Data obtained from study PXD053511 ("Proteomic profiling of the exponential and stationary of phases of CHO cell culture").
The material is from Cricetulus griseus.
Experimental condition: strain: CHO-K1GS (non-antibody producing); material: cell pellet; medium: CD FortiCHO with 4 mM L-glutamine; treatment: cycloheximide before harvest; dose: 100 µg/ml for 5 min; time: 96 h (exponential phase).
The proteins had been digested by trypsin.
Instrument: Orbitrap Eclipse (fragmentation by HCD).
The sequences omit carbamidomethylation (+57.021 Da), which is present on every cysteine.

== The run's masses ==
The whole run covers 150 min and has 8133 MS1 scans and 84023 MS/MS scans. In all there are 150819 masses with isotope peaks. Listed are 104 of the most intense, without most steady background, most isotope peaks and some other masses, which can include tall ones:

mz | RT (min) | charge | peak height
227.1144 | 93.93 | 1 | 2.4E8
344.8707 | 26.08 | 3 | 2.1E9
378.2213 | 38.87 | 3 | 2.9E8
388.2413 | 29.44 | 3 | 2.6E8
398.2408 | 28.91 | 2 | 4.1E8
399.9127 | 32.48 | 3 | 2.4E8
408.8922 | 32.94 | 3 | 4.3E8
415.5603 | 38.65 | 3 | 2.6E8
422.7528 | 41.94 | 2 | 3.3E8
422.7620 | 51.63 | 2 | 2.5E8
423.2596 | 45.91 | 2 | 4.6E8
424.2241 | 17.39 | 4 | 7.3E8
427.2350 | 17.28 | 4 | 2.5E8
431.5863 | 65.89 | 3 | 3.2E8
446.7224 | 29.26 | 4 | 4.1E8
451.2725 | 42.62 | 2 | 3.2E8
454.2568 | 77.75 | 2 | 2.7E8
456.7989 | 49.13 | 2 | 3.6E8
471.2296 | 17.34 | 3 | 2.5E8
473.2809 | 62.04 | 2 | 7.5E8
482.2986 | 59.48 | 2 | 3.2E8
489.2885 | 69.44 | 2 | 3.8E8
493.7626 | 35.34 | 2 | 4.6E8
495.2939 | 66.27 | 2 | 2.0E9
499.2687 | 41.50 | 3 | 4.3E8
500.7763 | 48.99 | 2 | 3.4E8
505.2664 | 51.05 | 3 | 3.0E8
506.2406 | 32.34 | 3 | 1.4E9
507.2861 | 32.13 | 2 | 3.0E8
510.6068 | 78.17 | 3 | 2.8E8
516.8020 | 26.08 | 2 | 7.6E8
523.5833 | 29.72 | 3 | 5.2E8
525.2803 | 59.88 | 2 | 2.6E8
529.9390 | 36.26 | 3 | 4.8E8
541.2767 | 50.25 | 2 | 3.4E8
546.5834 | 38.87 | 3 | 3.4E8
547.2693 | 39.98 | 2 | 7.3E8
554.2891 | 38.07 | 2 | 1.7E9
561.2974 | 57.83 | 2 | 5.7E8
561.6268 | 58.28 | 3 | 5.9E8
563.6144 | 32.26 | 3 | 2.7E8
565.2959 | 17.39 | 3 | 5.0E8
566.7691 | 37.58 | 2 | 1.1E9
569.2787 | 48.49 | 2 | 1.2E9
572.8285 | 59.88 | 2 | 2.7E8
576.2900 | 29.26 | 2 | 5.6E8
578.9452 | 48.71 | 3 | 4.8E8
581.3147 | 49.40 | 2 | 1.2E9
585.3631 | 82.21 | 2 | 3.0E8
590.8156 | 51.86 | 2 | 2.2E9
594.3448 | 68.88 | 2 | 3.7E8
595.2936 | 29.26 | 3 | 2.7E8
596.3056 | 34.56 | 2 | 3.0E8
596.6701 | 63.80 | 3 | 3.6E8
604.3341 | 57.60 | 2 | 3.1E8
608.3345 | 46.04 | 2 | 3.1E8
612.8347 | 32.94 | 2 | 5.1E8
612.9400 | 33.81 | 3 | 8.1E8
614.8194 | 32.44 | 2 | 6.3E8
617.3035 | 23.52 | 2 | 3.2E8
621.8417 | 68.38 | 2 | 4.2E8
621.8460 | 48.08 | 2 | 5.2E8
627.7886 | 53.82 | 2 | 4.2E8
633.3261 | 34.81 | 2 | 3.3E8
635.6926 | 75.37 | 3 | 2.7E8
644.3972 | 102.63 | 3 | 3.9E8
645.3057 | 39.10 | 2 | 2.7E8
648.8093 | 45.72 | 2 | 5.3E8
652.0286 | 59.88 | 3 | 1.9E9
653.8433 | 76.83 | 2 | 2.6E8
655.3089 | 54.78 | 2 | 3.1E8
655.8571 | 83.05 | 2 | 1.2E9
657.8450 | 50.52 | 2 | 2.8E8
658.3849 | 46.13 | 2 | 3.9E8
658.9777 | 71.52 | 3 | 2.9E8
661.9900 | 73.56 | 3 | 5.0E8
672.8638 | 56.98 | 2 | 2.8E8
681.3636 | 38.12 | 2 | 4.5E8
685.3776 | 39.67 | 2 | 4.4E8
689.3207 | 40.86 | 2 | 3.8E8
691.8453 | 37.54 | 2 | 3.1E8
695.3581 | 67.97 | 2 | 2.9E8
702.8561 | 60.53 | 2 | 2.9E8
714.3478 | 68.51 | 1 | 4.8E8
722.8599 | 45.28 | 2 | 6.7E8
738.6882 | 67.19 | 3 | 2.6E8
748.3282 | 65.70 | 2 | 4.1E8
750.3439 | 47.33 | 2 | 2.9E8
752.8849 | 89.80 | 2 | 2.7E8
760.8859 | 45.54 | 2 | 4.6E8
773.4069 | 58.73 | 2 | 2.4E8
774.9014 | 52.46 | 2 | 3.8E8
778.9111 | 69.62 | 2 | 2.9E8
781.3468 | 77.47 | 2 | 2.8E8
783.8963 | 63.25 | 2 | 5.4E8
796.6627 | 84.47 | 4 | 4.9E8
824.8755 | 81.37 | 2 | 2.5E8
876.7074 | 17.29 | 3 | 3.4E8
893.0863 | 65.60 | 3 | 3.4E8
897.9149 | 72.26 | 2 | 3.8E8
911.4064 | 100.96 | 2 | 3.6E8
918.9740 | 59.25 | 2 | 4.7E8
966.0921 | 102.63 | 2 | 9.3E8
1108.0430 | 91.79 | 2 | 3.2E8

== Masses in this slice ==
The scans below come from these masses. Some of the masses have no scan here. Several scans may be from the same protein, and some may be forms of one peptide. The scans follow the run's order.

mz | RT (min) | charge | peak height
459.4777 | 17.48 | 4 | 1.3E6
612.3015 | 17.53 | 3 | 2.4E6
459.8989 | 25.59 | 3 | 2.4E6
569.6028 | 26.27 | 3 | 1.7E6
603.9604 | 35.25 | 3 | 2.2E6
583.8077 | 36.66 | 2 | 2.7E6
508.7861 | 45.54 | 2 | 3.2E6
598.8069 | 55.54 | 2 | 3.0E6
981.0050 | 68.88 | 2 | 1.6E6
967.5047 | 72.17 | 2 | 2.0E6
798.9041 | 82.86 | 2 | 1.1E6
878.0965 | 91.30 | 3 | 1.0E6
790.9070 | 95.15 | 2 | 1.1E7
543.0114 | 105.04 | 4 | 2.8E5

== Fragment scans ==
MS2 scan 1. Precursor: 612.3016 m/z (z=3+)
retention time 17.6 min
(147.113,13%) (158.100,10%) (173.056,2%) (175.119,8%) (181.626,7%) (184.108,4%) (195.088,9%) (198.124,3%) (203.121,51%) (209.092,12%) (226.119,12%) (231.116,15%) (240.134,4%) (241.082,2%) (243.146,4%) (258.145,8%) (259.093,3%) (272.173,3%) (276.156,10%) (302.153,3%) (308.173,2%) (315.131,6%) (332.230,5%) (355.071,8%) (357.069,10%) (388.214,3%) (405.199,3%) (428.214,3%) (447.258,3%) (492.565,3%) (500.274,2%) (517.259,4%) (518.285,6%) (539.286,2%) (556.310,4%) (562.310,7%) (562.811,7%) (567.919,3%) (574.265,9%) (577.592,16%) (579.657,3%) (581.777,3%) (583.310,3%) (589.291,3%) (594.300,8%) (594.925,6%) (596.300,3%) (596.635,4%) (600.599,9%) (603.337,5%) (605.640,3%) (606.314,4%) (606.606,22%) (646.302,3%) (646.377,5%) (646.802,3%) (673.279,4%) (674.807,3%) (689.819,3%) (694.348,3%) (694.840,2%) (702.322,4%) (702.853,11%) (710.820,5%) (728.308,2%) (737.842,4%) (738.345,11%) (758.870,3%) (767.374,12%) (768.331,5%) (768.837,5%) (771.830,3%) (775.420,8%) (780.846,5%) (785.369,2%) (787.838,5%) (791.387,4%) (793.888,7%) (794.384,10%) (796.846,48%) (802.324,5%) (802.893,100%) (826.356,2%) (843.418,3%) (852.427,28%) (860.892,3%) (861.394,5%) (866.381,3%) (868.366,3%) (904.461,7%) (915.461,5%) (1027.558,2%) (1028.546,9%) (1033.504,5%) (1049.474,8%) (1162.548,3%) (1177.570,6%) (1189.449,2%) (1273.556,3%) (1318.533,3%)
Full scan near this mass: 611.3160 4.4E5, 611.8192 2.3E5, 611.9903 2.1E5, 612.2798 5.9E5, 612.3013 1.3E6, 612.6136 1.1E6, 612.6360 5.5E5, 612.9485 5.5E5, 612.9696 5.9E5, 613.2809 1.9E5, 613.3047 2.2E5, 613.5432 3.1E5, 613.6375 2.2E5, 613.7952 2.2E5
Peak assignments:
- 802.893: y(14)²⁺
- 203.121: a(2)
- 852.427: y(15)²⁺
- 231.116: b(2)
- 147.113: y(1)
- 767.374: y(13)²⁺
- 702.853: y(12)²⁺
- 794.384: y(14)-NH3²⁺
- 1049.474: y(9)
- 793.888: y(14)-H2O²⁺
- 315.131: int(AEN)
- 1177.570: y(10)
- 915.461: b(8)
- 332.230: y(3)
- 780.846: b(14)²⁺
- 791.387: y(7)
- 447.258: y(4)
- 589.291: y(10)²⁺
- 428.214: int(AENL)
- 843.418: y(15)-H2O²⁺
- 302.153: b(3)
- 500.274: int(LKEE)
Call: MVAENLKEESQEDGKK
Estimated confidence: 99%
Further peaks fit a co-eluting peptide: NKGDEEEEEEKLEEK [z=3] - b(2) 243.146, y(2) 276.156, y(3) 405.199, y(4) 518.285, y(5) 646.377, b(6) 673.279, y(6) 775.420, b(7) 802.324, y(7) 904.461, y(8) 1033.504, y(9) 1162.548, b(10) 1189.449

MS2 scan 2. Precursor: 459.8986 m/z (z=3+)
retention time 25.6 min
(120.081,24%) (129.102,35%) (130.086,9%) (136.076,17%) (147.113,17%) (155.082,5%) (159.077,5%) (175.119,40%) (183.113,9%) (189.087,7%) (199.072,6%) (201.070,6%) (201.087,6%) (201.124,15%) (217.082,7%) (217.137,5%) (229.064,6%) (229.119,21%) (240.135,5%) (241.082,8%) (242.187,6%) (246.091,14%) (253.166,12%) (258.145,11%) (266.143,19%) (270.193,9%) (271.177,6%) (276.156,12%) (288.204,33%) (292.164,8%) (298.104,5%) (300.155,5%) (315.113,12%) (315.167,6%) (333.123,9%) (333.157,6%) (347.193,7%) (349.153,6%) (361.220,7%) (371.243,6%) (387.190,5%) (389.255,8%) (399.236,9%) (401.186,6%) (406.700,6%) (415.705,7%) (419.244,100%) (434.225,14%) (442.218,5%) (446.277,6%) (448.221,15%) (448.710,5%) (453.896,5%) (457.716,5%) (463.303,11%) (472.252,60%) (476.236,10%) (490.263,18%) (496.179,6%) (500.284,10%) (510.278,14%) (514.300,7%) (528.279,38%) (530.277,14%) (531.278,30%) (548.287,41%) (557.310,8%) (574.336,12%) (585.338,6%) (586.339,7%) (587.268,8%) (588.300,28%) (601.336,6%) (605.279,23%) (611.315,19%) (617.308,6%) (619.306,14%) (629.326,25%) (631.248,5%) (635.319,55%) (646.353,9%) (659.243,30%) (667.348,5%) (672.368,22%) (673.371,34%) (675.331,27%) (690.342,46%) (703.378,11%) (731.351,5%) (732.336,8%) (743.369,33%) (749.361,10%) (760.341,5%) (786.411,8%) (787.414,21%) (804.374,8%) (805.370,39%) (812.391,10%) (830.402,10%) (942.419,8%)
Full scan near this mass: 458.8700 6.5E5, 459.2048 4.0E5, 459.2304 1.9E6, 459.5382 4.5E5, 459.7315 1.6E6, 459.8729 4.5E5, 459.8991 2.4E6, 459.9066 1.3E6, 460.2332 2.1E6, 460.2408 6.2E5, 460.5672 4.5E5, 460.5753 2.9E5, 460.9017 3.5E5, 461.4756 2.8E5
Peak assignments:
- 419.244: y(3)
- 635.319: y(5)
- 548.287: y(4)
- 175.119: y(1)
- 528.279: b(4)
- 288.204: y(2)
- 743.369: b(6)
- 629.326: b(5)
- 611.315: b(5)-H2O
- 530.277: y(4)-H2O
- 253.166: b(2)-NH3
- 500.284: a(4)
- 830.402: b(7)
- 812.391: b(7)-H2O
- 749.361: y(6)
- 399.236: b(3)
- 270.193: b(2)
- 732.336: y(6)-NH3
- 942.419: b(8)-NH3
- 415.705: b(7)²⁺
- 271.177: y(2)-NH3
- 601.336: a(5)
- 371.243: a(3)
- 406.700: b(7)-H2O²⁺
- 315.167: b(5)²⁺
- 617.308: y(5)-H2O
- 731.351: y(6)-H2O
- 453.896: p-H2O³⁺
Call: LREETNSEMLR
Estimated confidence: 99%
Further peaks fit a co-eluting peptide: KLFGQESGPSAEK [z=3] - y(1) 147.113, b(2) 242.187, y(2) 276.156, y(3) 347.193, b(3) 389.255, y(4) 434.225, b(4) 446.277, y(5) 531.278, b(5) 574.336, y(6) 588.300, y(7) 675.331, b(6) 703.378, y(8) 804.374

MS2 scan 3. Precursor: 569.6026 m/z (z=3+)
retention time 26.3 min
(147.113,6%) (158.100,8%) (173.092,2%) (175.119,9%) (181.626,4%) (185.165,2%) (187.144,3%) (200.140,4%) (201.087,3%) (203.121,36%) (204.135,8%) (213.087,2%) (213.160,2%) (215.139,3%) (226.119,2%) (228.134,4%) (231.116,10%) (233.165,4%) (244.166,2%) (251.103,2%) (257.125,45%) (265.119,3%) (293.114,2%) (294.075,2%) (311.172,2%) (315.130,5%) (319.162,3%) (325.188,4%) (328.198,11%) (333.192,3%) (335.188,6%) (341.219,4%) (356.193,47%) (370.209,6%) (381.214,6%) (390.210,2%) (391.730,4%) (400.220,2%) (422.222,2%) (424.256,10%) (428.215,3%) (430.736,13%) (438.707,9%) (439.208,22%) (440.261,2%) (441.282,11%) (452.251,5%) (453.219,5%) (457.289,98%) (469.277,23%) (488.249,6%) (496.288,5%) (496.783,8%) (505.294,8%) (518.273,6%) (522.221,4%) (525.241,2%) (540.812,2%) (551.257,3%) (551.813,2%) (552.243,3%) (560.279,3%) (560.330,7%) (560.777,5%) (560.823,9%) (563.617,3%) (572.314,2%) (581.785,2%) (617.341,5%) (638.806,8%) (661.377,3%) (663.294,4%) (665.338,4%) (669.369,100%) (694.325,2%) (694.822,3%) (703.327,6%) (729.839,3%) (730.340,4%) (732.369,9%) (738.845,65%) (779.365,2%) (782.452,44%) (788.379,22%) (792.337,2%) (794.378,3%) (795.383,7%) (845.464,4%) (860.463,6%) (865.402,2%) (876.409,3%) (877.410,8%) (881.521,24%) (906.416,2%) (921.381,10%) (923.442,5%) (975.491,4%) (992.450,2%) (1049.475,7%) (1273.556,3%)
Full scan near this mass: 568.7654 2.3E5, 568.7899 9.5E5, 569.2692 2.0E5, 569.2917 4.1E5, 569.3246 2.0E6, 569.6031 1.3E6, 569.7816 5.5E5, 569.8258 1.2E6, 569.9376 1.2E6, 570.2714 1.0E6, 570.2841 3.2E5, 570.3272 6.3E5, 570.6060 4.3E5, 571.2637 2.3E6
Compared with scan 1, the neutral mass is about 128.10 Da lighter. The peaks in common include scan 1's b(2) and y(1). Moved by the same mass: scan 1's y(3) to 204.135 (y(2) here), y(4) to 319.162 (y(3) here), y(7) to 663.294 (y(6) here), y(9) to 921.381 (y(8) here), y(10) to 1049.475 (y(9) here).
Peak assignments:
- 738.845: y(13)²⁺
- 203.121: a(2)
- 788.379: y(14)²⁺
- 921.381: y(8)
- 231.116: b(2)
- 204.135: y(2)
- 638.806: y(11)²⁺
- 1049.475: y(9)
- 147.113: y(1)
- 703.327: y(12)²⁺
- 315.130: int(AEN)
- 730.340: y(13)-H2O²⁺ M+1
- 663.294: y(6)
- 319.162: y(3)
- 729.839: y(13)-H2O²⁺
- 428.215: int(AENL)
- 694.822: b(12)²⁺
- 581.785: y(10)²⁺
- 525.241: y(9)²⁺
- 792.337: y(7)
- 694.325: y(12)-H2O²⁺
Call: MVAENLKEESQEDGK
Estimated confidence: 99%
Further peaks fit a co-eluting peptide: GAQVLPDPGKR [z=2] - y(1) 175.119, b(3) 257.125, b(4) 356.193, y(4) 457.289, b(5) 469.277, y(5) 572.314, y(6) 669.369, y(7) 782.452, y(8) 881.521

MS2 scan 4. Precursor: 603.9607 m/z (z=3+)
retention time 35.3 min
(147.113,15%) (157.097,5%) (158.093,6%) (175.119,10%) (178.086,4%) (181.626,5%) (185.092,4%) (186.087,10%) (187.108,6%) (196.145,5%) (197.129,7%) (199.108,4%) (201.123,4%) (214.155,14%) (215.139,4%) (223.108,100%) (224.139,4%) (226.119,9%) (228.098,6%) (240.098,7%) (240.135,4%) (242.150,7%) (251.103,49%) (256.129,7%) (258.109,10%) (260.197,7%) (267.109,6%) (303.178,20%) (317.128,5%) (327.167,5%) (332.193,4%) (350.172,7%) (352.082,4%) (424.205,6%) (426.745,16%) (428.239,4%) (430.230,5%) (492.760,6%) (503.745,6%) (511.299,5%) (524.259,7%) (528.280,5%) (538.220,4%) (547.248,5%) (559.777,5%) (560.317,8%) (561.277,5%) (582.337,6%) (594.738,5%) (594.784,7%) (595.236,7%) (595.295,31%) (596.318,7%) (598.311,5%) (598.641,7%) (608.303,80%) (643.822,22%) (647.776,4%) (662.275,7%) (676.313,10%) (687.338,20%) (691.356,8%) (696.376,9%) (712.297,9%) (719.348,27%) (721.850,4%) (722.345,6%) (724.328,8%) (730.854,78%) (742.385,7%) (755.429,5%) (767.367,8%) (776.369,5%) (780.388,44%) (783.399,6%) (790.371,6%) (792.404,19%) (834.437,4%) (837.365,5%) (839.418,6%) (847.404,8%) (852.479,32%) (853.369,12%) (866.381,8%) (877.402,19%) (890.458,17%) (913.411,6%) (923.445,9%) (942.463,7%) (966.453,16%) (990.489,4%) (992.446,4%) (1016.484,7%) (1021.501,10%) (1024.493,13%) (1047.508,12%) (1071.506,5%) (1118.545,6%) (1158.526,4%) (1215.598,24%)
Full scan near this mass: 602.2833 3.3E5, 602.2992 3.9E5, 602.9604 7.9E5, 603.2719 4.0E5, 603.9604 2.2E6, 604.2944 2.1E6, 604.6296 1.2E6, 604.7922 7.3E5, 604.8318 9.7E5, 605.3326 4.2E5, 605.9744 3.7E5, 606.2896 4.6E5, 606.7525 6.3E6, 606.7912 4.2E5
Peak assignments:
- 223.108: a(2)
- 608.303: y(12)²⁺
- 730.854: y(15)²⁺
- 251.103: b(2)
- 780.388: y(16)²⁺
- 1215.598: y(12)
- 643.822: y(13)²⁺
- 303.178: y(3)
- 687.338: y(14)²⁺
- 877.402: y(8)
- 1047.508: y(10)
- 175.119: y(1)
- 226.119: int(PAG)
- 524.259: y(10)²⁺
- 662.275: y(6)
- 256.129: int(SAP)
- 350.172: b(3)
- 158.093: y(1)-NH3
- 722.345: y(15)-NH3²⁺
- 1118.545: y(11)
- 187.108: int(VS)
- 790.371: y(7)
- 547.248: y(5)
- 327.167: int(SAPA)
- 559.777: y(11)²⁺
- 721.850: y(15)-H2O²⁺
- 201.123: int(LS)
- 990.489: y(9)
- 240.135: int(APA)
Call: SYVSSAPAGLSKDEDAGR
Estimated confidence: 99%
Further peaks fit a co-eluting peptide: QILEDNYGQK [z=2] - y(1) 147.113, b(2) 242.150, y(3) 332.193, y(6) 724.328, y(7) 853.369, y(8) 966.453

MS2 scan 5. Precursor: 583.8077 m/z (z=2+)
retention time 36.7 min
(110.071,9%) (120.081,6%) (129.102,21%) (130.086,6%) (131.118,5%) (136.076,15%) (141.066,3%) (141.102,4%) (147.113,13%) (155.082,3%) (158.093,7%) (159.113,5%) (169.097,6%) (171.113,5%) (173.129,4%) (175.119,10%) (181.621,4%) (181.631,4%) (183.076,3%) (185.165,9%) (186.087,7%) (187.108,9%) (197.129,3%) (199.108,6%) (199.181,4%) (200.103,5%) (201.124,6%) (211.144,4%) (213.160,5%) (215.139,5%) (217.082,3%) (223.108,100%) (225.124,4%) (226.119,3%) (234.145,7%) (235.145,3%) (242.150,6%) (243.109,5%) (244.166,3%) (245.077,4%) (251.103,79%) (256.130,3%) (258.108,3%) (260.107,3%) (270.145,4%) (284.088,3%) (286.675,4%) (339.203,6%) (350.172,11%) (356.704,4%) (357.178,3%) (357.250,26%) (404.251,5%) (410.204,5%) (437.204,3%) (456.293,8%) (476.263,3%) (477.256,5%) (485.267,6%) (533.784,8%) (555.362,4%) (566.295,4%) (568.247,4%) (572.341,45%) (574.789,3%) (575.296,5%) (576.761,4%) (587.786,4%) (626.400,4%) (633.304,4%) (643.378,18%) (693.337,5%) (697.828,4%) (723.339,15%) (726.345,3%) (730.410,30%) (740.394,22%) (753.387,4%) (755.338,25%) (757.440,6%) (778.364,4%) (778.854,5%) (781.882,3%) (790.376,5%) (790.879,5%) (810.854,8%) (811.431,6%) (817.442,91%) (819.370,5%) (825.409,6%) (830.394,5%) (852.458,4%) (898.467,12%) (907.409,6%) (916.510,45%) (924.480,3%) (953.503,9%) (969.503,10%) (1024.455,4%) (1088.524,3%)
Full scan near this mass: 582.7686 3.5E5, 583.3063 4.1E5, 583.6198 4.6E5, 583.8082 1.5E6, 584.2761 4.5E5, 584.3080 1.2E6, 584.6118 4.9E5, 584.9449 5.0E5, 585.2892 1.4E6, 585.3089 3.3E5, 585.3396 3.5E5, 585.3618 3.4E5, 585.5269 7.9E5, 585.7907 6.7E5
Compared with scan 4, the neutral mass is about 643.26 Da lighter. The peaks in common include scan 4's b(2) and b(3). Shifted by that mass, divided by the ion's charge: scan 4's y(7) to 147.113 (y(1) here), y(8) to 234.145 (y(2) here), y(10) to 404.251 (y(4) here), y(12) to 572.341 (y(6) here), y(12)²⁺ to 286.675 (y(6)²⁺ here).
Peak assignments:
- 223.108: a(2)
- 817.442: y(9)
- 251.103: b(2)
- 572.341: y(6)
- 916.510: y(10)
- 730.410: y(8)
- 129.102: y(1)-H2O
- 643.378: y(7)
- 136.076: Imm-Y
- 147.113: y(1)
- 350.172: b(3)
- 187.108: int(VS)
- 234.145: y(2)
- 201.124: int(LS)
- 339.203: int(PAGL)
- 242.150: int(AGL)
- 130.086: y(1)-NH3
- 169.097: int(AP)
- 575.296: p-NH3²⁺
- 404.251: y(4)
- 171.113: int(GL)
- 159.113: int(VS-CO)
- 356.704: y(8)-H2O²⁺
- 141.102: int(AP-CO)
- 173.129: int(LS-CO)
- 286.675: y(6)²⁺
- 437.204: b(4)
- 226.119: int(PAG)
- 256.130: int(SAP)
Call: SYVSSAPAGLSK
Estimated confidence: 99%

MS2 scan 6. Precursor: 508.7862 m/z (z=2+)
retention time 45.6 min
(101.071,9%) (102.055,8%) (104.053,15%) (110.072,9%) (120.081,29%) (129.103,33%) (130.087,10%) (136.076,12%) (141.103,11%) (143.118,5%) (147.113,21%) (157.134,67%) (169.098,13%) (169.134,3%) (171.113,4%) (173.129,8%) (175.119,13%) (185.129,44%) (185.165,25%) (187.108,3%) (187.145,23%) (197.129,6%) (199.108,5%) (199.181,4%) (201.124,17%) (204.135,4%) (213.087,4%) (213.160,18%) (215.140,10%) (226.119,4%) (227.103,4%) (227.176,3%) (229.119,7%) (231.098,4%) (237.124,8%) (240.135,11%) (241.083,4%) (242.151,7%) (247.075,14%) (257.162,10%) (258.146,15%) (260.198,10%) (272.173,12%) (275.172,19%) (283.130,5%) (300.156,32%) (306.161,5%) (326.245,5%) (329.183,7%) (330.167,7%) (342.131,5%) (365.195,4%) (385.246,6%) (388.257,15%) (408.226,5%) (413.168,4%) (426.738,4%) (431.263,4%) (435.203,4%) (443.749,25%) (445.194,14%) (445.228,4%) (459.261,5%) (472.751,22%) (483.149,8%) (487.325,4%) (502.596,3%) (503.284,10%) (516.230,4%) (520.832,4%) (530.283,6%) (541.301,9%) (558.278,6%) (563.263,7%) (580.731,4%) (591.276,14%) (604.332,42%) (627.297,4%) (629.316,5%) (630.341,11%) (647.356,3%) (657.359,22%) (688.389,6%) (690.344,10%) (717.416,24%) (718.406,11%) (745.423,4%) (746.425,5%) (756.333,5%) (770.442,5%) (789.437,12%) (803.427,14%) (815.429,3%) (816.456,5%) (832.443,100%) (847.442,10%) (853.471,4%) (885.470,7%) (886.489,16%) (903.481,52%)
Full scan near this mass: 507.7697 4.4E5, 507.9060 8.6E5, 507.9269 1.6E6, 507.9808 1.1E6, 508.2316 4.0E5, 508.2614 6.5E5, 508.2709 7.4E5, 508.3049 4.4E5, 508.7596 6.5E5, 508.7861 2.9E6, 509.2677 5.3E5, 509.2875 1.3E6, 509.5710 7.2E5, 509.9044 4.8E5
Peak assignments:
- 832.443: y(7)
- 157.134: a(2)
- 903.481: y(8)
- 185.129: b(2)
- 604.332: y(5)
- 129.103: y(1)-H2O
- 300.156: b(3)
- 717.416: y(6)
- 147.113: y(1)
- 275.172: y(2)
- 388.257: y(3)
- 258.146: y(2)-NH3
- 445.194: int(DITD)
- 257.162: y(2)-H2O
- 503.284: y(4)
- 130.087: y(1)-NH3
- 101.071: Imm-Q
- 885.470: y(8)-H2O
- 330.167: int(DIT)
- 629.316: b(6)
Call: LADITDIQK
Estimated confidence: 99%

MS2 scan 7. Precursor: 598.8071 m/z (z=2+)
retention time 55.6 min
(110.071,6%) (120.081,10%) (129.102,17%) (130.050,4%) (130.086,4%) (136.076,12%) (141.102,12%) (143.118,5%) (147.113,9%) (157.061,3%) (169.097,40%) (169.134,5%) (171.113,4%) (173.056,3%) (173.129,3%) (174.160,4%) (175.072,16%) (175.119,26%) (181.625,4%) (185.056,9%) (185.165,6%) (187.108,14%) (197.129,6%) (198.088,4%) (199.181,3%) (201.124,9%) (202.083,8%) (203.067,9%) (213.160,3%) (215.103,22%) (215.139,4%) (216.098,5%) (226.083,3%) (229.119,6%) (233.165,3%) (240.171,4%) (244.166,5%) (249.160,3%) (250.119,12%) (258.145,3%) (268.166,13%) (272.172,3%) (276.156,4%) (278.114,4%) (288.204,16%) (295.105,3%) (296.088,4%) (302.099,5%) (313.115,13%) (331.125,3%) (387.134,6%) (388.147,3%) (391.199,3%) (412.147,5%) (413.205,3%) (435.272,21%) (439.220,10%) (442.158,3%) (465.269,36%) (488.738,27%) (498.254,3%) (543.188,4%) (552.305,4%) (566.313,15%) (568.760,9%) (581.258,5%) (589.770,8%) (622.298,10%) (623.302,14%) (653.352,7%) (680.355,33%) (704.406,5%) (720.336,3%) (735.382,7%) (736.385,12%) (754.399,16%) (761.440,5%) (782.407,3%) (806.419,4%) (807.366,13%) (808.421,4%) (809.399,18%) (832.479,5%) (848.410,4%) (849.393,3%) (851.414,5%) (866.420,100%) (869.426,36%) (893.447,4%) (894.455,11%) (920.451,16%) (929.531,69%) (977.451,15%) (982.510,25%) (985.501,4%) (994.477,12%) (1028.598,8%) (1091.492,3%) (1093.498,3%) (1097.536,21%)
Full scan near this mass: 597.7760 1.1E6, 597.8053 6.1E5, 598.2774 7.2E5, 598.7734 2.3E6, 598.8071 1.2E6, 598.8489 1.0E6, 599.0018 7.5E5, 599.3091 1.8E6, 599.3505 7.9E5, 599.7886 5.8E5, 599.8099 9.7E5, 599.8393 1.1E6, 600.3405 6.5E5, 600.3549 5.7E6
Peak assignments:
- 869.426: y(7)
- 982.510: y(8)
- 215.103: b(2)
- 1097.536: y(9)
- 129.102: y(1)-H2O
- 754.399: y(6)
- 187.108: a(2)
- 136.076: Imm-Y
- 736.385: y(6)-H2O
- 439.220: y(3)
- 147.113: y(1)
- 653.352: y(5)
- 851.414: y(7)-H2O
- 130.086: y(1)-NH3
- 552.305: y(4)
- 276.156: y(2)
- 258.145: y(2)-H2O
Call: VDIDTTLYEK
Estimated confidence: 99%
Further peaks fit a co-eluting peptide: DSQGENMFLR [z=2] - y(1) 175.119, b(2) 203.067, y(2) 288.204, b(3) 331.125, b(4) 388.147, y(3) 435.272, y(4) 566.313, y(5) 680.355, y(6) 809.399, y(7) 866.420, y(8) 994.477

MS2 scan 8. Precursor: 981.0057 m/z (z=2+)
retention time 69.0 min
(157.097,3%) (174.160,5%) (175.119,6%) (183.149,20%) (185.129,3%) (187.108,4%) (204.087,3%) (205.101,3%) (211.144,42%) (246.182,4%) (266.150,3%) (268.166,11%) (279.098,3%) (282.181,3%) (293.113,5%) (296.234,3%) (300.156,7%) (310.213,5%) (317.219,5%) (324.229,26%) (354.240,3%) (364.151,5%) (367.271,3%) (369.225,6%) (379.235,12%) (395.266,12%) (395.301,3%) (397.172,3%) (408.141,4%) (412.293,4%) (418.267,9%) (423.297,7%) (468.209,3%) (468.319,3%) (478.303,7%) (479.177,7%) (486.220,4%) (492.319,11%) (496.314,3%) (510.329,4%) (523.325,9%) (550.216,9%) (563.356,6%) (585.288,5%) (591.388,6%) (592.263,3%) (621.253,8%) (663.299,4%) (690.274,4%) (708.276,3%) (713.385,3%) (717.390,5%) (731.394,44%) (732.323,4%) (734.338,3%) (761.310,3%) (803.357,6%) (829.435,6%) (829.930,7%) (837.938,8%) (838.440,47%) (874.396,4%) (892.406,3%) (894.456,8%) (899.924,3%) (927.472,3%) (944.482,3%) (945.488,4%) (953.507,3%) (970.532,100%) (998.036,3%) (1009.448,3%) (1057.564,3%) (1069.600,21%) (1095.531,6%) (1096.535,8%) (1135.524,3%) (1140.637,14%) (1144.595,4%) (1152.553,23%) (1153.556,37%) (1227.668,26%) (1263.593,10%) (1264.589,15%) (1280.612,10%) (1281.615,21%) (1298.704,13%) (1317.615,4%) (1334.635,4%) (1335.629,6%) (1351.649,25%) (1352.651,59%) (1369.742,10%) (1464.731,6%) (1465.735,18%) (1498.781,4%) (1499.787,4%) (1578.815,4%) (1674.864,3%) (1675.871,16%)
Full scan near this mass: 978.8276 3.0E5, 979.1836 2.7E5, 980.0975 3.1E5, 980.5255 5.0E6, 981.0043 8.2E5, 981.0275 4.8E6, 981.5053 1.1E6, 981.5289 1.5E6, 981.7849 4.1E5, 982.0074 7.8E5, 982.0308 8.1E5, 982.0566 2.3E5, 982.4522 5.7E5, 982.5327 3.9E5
Peak assignments: none made
Call: no reliable match
A peptide near this m/z would explain some peaks: VSVPLIAQGNSYPSETAVK [z=2] - b(2) 187.108, y(2) 246.182, y(3) 317.219, y(4) 418.267, b(5) 496.314, y(7) 731.394, y(8) 894.456, y(10) 1095.531, y(11) 1152.553, y(12) 1280.612, y(13) 1351.649, y(14) 1464.731, y(16) 1674.864

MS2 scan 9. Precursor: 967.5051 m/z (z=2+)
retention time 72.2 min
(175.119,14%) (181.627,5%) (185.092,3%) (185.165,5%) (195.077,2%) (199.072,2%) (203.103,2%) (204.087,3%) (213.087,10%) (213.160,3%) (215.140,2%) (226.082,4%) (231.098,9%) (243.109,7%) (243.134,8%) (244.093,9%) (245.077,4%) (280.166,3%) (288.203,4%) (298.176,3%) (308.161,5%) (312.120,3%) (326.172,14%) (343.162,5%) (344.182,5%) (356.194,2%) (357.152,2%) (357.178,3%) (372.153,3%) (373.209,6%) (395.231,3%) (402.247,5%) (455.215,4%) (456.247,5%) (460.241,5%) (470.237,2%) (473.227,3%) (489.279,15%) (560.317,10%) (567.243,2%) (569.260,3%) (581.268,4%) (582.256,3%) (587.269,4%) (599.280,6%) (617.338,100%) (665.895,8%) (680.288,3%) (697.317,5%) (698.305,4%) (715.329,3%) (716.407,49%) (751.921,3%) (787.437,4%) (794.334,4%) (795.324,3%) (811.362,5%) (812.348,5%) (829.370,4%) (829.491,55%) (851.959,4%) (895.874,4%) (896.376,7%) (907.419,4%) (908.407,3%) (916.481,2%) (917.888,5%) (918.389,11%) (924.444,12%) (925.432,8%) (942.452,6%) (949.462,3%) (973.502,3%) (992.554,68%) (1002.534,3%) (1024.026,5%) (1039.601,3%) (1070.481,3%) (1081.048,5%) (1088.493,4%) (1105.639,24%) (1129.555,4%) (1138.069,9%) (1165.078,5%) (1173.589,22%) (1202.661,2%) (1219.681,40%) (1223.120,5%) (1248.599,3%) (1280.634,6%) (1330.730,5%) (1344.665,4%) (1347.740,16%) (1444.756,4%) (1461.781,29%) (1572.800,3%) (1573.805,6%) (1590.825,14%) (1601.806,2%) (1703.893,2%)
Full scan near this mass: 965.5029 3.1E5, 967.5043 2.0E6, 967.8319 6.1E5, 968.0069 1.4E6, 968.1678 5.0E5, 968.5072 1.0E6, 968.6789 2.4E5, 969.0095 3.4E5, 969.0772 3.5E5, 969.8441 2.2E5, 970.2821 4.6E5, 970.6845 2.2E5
Peak assignments:
- 617.338: y(6)
- 992.554: y(9)
- 829.491: y(8)
- 716.407: y(7)
- 1219.681: y(11)
- 1461.781: y(13)
- 1105.639: y(10)
- 1347.740: y(12)
- 489.279: y(4)
- 326.172: b(3)-H2O
- 175.119: y(1)
- 1590.825: y(14)
- 924.444: b(8)-H2O
- 213.087: b(2)-H2O
- 560.317: y(5)
- 244.093: int(EN)
- 231.098: b(2)
- 925.432: b(8)-NH3
- 243.134: int(IE)
- 243.109: int(NQ)
- 942.452: b(8)
- 1573.805: y(14)-NH3
- 812.348: b(7)-NH3
- 185.165: int(LV-CO)
- 344.182: b(3)
- 811.362: b(7)-H2O
- 697.317: b(6)-H2O
- 402.247: y(3)
- 698.305: b(6)-NH3
- 455.215: b(4)-H2O
- 1444.756: y(13)-NH3
- 226.082: int(EN-H2O)
- 1088.493: b(9)-NH3
- 288.203: y(2)
- 587.269: b(5)
- 829.370: b(7)
- 473.227: b(4)
- 715.329: b(6)
- 213.160: int(LV)
- 357.178: int(IEN)
- 372.153: int(ENQ)
- 569.260: b(5)-H2O
- 215.140: int(TI)
- 356.194: int(QNL)
- 357.152: int(NQN)
- 203.103: a(2)
- 470.237: int(NQNL)
- 1202.661: y(11)-NH3
Call: ETIENQNLYLVGASNIR
Estimated confidence: 99%

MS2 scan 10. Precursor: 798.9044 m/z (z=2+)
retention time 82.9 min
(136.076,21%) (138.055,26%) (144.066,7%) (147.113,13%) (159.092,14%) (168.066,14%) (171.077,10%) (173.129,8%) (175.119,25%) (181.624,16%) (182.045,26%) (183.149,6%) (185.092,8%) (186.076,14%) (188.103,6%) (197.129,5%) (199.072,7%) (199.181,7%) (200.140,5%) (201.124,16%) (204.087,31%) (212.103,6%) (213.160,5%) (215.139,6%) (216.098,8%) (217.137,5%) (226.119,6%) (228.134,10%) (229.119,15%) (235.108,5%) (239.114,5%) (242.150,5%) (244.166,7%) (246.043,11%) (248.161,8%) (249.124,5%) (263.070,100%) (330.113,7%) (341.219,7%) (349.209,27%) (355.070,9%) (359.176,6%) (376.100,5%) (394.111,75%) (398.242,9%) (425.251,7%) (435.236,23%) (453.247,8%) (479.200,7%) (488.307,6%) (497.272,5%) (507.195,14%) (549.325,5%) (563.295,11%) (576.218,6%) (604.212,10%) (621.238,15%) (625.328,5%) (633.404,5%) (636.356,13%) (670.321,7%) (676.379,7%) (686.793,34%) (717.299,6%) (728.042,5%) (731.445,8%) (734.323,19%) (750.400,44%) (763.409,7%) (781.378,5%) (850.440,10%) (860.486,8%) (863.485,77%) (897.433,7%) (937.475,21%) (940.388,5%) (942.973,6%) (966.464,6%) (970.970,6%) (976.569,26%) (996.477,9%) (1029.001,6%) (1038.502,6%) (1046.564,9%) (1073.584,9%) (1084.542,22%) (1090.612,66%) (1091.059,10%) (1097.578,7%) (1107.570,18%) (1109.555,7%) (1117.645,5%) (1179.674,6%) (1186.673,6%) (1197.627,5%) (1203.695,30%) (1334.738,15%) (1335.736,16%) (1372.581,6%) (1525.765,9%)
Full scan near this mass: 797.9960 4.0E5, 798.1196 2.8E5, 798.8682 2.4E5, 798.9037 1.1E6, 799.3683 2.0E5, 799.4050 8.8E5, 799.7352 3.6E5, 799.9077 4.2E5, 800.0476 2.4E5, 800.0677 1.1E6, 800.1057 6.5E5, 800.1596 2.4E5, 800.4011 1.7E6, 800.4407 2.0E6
Peak assignments:
- 263.070: b(2)
- 863.485: y(8)
- 394.111: b(3)
- 1090.612: y(10)
- 750.400: y(7)
- 1203.695: y(11)
- 349.209: y(3)
- 976.569: y(9)
- 734.323: b(6)
- 1335.736: y(12) M+1
- 201.124: int(SI)
- 1334.738: y(12)
- 621.238: b(5)
- 507.195: b(4)
- 147.113: y(1)
- 636.356: y(6)
- 228.134: int(LN)
- 604.212: b(5)-NH3
- 1073.584: y(10)-NH3
- 173.129: int(SI-CO)
- 248.161: y(2)
- 479.200: a(4)
- 330.113: b(3)-CH4SO
- 199.072: b(2)-CH4SO
- 670.321: b(6)-CH4SO
- 341.219: int(LNI)
- 215.139: int(IT)
- 359.176: int(MLN)
- 717.299: b(6)-NH3
- 1186.673: y(11)-NH3
- 197.129: int(IT-H2O)
- 549.325: y(5)
- 200.140: int(LN-CO)
- 376.100: b(3)-H2O
Call: DM(ox)MLNIINSSITTK
Estimated confidence: 99%

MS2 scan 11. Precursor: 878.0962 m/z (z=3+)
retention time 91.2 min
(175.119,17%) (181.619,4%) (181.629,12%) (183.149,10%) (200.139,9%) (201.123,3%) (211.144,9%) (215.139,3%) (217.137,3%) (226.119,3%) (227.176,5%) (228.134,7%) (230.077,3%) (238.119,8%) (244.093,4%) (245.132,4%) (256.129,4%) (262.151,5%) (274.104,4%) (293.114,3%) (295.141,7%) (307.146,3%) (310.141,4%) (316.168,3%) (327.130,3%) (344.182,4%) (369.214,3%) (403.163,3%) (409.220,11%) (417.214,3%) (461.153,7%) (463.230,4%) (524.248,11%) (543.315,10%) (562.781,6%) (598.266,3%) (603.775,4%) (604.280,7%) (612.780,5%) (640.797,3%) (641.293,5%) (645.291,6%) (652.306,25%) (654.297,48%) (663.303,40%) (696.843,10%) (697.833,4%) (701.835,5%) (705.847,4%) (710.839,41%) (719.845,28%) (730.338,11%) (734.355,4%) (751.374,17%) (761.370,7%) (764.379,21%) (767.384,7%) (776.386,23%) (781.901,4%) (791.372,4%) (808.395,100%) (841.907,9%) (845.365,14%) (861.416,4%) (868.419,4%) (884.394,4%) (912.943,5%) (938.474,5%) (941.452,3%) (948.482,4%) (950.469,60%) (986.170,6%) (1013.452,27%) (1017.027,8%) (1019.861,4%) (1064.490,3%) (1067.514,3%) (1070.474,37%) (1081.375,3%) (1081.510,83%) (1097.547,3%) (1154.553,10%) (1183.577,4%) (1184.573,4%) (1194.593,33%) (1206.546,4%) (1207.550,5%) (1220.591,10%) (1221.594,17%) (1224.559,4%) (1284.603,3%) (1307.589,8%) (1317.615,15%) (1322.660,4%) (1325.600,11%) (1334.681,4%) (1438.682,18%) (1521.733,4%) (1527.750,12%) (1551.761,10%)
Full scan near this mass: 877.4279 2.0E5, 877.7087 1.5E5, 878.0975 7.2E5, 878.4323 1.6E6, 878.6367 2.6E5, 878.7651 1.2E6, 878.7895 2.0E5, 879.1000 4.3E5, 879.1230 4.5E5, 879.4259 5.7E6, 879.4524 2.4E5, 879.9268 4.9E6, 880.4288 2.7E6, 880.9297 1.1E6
Peak assignments:
- 808.395: y(7)
- 1081.510: y(10)
- 950.469: y(9)
- 654.297: b(13)-H2O²⁺
- 710.839: b(14)-H2O²⁺
- 663.303: b(13)²⁺
- 1070.474: b(10)
- 1194.593: y(11)
- 719.845: b(14)²⁺
- 1013.452: b(9)
- 652.306: y(5)
- 776.386: b(15)²⁺
- 1438.682: b(14)
- 751.374: y(6)
- 175.119: y(1)
- 845.365: b(7)
- 409.220: y(3)
- 730.338: b(6)
- 1325.600: b(13)
- 524.248: y(4)
- 1551.761: b(15)
- 200.139: int(VQ-CO)
- 841.907: b(16)²⁺
- 238.119: int(PGT-H2O)
- 1307.589: b(13)-H2O
- 767.384: b(15)-H2O²⁺
- 461.153: b(4)
- 228.134: int(VQ)
- 262.151: y(2)
- 612.780: b(12)²⁺
- 912.943: b(18)²⁺
- 227.176: int(LI)
- 1224.559: b(12)
- 245.132: int(IM)
- 868.419: b(17)-H2O²⁺
- 603.775: b(12)-H2O²⁺
- 791.372: y(7)-NH3
- 781.901: y(15)²⁺
- 244.093: int(QD)
- 256.129: int(PGT)
- 1206.546: b(12)-H2O
- 861.416: y(8)-H2O
- 217.137: int(IM-CO)
- 215.139: int(TL)
- 316.168: int(IMA)
- 369.214: int(PGTL)
- 226.119: int(PAG)
- 1064.490: y(10)-NH3
- 941.452: b(19)²⁺
Call: DSEELRDPAGPGTLIMAAGVQDFSR
Estimated confidence: 99%

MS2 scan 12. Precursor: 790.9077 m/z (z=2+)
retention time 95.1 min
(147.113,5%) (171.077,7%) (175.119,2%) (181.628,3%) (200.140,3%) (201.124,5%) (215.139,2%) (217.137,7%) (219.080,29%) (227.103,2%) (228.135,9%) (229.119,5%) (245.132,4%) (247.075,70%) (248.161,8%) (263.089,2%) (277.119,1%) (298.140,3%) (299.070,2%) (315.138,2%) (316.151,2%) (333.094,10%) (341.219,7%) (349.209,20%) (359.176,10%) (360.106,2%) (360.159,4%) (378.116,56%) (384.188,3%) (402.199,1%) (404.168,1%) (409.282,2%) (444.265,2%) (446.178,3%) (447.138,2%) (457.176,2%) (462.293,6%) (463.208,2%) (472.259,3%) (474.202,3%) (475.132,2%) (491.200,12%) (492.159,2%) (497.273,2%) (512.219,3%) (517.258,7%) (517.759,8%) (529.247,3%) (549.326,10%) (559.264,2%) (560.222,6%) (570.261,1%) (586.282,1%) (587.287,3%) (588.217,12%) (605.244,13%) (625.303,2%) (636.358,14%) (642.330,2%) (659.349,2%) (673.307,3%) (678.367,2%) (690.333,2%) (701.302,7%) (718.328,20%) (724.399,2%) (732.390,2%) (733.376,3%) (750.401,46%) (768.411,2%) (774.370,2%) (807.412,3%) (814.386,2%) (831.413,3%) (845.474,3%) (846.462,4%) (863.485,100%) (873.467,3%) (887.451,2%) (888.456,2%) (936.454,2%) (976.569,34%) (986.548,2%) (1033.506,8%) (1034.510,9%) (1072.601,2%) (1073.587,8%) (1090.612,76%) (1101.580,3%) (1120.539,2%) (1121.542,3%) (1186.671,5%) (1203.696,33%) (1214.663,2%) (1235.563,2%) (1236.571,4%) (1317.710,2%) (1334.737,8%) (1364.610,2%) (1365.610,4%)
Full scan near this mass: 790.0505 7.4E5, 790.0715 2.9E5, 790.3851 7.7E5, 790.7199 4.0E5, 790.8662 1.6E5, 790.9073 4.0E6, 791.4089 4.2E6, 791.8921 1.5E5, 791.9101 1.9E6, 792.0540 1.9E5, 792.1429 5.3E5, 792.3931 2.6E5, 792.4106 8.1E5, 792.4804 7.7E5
Compared with scan 10, this peptide measures about 15.99 Da lighter. Shared peaks include that scan's y(5), y(6), y(7), y(8), y(9), y(10), y(11) and y(12). Moved by the same mass: that scan's b(2) to 247.075, b(3) to 378.116, b(4) to 491.200, b(5) to 605.244, b(6) to 718.328.
Peak assignments:
- 863.485: y(8)
- 1090.612: y(10)
- 247.075: b(2)
- 378.116: b(3)
- 750.401: y(7)
- 976.569: y(9)
- 1203.696: y(11)
- 219.080: a(2)
- 349.209: y(3)
- 718.328: b(6)
- 636.358: y(6)
- 605.244: b(5)
- 588.217: b(5)-NH3
- 491.200: b(4)
- 359.176: int(MLN)
- 549.326: y(5)
- 228.135: int(LN)
- 248.161: y(2)
- 1334.737: y(12)
- 1073.587: y(10)-NH3
- 217.137: int(ML-CO)
- 341.219: int(LNI)
- 701.302: b(6)-NH3
- 462.293: y(4)
- 201.124: int(SI)
- 147.113: y(1)
- 1186.671: y(11)-NH3
- 846.462: y(8)-NH3
- 245.132: int(ML)
- 200.140: int(LN-CO)
- 472.259: int(MLNI)
- 733.376: y(7)-NH3
- 845.474: y(8)-H2O
- 831.413: b(7)
- 1072.601: y(10)-H2O
- 360.106: b(3)-H2O
- 690.333: a(6)
- 732.390: y(7)-H2O
- 263.089: int(MM)
- 1317.710: y(12)-NH3
- 215.139: int(IT)
- 463.208: a(4)
- 814.386: b(7)-NH3
- 402.199: int(INSS)
Call: DMMLNIINSSITTK
Estimated confidence: 99%
Further peaks fit a co-eluting peptide: VESVFETLVEDSPEEESTLTK [z=3] - b(2) 229.119, b(3) 316.151, y(6) 678.367, y(7) 807.412, y(8) 936.454, y(9) 1033.506, y(10) 1120.539, y(11) 1235.563, y(12) 1364.610

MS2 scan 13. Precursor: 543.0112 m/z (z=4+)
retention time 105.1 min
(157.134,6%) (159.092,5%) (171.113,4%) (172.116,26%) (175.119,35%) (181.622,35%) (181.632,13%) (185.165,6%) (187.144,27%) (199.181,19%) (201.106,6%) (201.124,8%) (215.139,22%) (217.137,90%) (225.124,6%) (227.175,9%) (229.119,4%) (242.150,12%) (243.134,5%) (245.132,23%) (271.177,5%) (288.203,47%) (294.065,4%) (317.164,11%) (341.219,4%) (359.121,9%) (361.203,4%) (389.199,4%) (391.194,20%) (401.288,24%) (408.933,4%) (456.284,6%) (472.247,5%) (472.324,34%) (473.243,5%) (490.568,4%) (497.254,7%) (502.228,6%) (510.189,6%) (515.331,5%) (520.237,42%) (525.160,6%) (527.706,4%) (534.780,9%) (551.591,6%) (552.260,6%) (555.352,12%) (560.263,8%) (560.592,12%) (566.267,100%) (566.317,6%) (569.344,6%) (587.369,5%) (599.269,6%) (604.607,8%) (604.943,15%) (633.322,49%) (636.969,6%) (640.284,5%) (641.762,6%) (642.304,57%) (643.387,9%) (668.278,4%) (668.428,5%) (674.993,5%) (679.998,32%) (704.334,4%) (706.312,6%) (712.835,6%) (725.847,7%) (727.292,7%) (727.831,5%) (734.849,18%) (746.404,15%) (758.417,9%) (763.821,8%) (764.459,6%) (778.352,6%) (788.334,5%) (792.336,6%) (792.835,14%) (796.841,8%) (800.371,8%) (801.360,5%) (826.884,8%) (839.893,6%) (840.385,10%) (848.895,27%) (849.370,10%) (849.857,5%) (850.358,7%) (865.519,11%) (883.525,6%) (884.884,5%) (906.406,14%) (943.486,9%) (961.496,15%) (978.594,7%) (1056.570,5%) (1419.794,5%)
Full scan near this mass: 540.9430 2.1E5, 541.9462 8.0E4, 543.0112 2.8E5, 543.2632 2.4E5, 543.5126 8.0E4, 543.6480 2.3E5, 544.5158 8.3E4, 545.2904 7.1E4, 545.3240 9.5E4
Peak assignments:
- 217.137: a(2)
- 288.203: y(2)
- 175.119: y(1)
- 472.324: y(4)
- 848.895: y(16)²⁺
- 401.288: y(3)
- 245.132: b(2)
- 734.849: y(14)²⁺
- 906.406: y(17)²⁺
- 840.385: y(16)-NH3²⁺
- 643.387: y(6)
- 800.371: y(15)²⁺
- 725.847: y(14)-H2O²⁺
- 778.352: y(7)-H2O
- 569.344: y(5)-NH3
- 839.893: y(16)-H2O²⁺
- 271.177: y(2)-NH3
- 473.243: b(4)
Call: MLLDPMGGIVMTNDGNAILR + a calcium ion in place of two protons (+37.947 Da) (site open)
Estimated confidence: 90%

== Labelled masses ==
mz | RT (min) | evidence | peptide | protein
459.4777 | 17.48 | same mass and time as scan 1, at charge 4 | MVAENLKEESQEDGKK | Anoctamin (G3H973)
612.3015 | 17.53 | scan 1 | MVAENLKEESQEDGKK | Anoctamin (G3H973)
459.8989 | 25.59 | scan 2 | LREETNSEMLR | Gramd4
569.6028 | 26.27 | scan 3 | MVAENLKEESQEDGK | Anoctamin (G3H973)
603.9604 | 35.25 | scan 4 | SYVSSAPAGLSKDEDAGR | Gramd4
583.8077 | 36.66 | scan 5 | SYVSSAPAGLSK | Gramd4
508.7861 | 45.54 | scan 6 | LADITDIQK | Gramd4
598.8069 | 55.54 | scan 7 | VDIDTTLYEK | Anoctamin (G3H973)
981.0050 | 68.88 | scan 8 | unlabelled | -
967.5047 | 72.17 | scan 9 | ETIENQNLYLVGASNIR | Anoctamin (G3H973)
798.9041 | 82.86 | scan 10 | DM(ox)MLNIINSSITTK | Cct3
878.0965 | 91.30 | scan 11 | DSEELRDPAGPGTLIMAAGVQDFSR | Gramd4
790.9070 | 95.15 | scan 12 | DMMLNIINSSITTK | Cct3
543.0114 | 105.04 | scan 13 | MLLDPMGGIVMTNDGNAILR with a calcium ion in place of two protons (+37.947 Da); the site is not settled | Cct3

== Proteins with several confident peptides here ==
- Scans 1, 3, 7 and 9: 4 peptides of Anoctamin (I79_006939, G3H973). These scans cover residues 62-78, 472-481 and 642-657 of its 659 residues.
- Scans 2, 4, 5, 6 and 11: 5 peptides of GRAM domain containing 4 (Gramd4, A0A8C2LCB4). These scans cover residues 69-93, 123-133, 447-464 and 539-547 of its 624 residues.
- Scans 10, 12 and 13: 2 peptides of T-complex protein 1 subunit gamma (Cct3, G3HG83). These scans cover residues 49-68 and 150-163 of its 545 residues.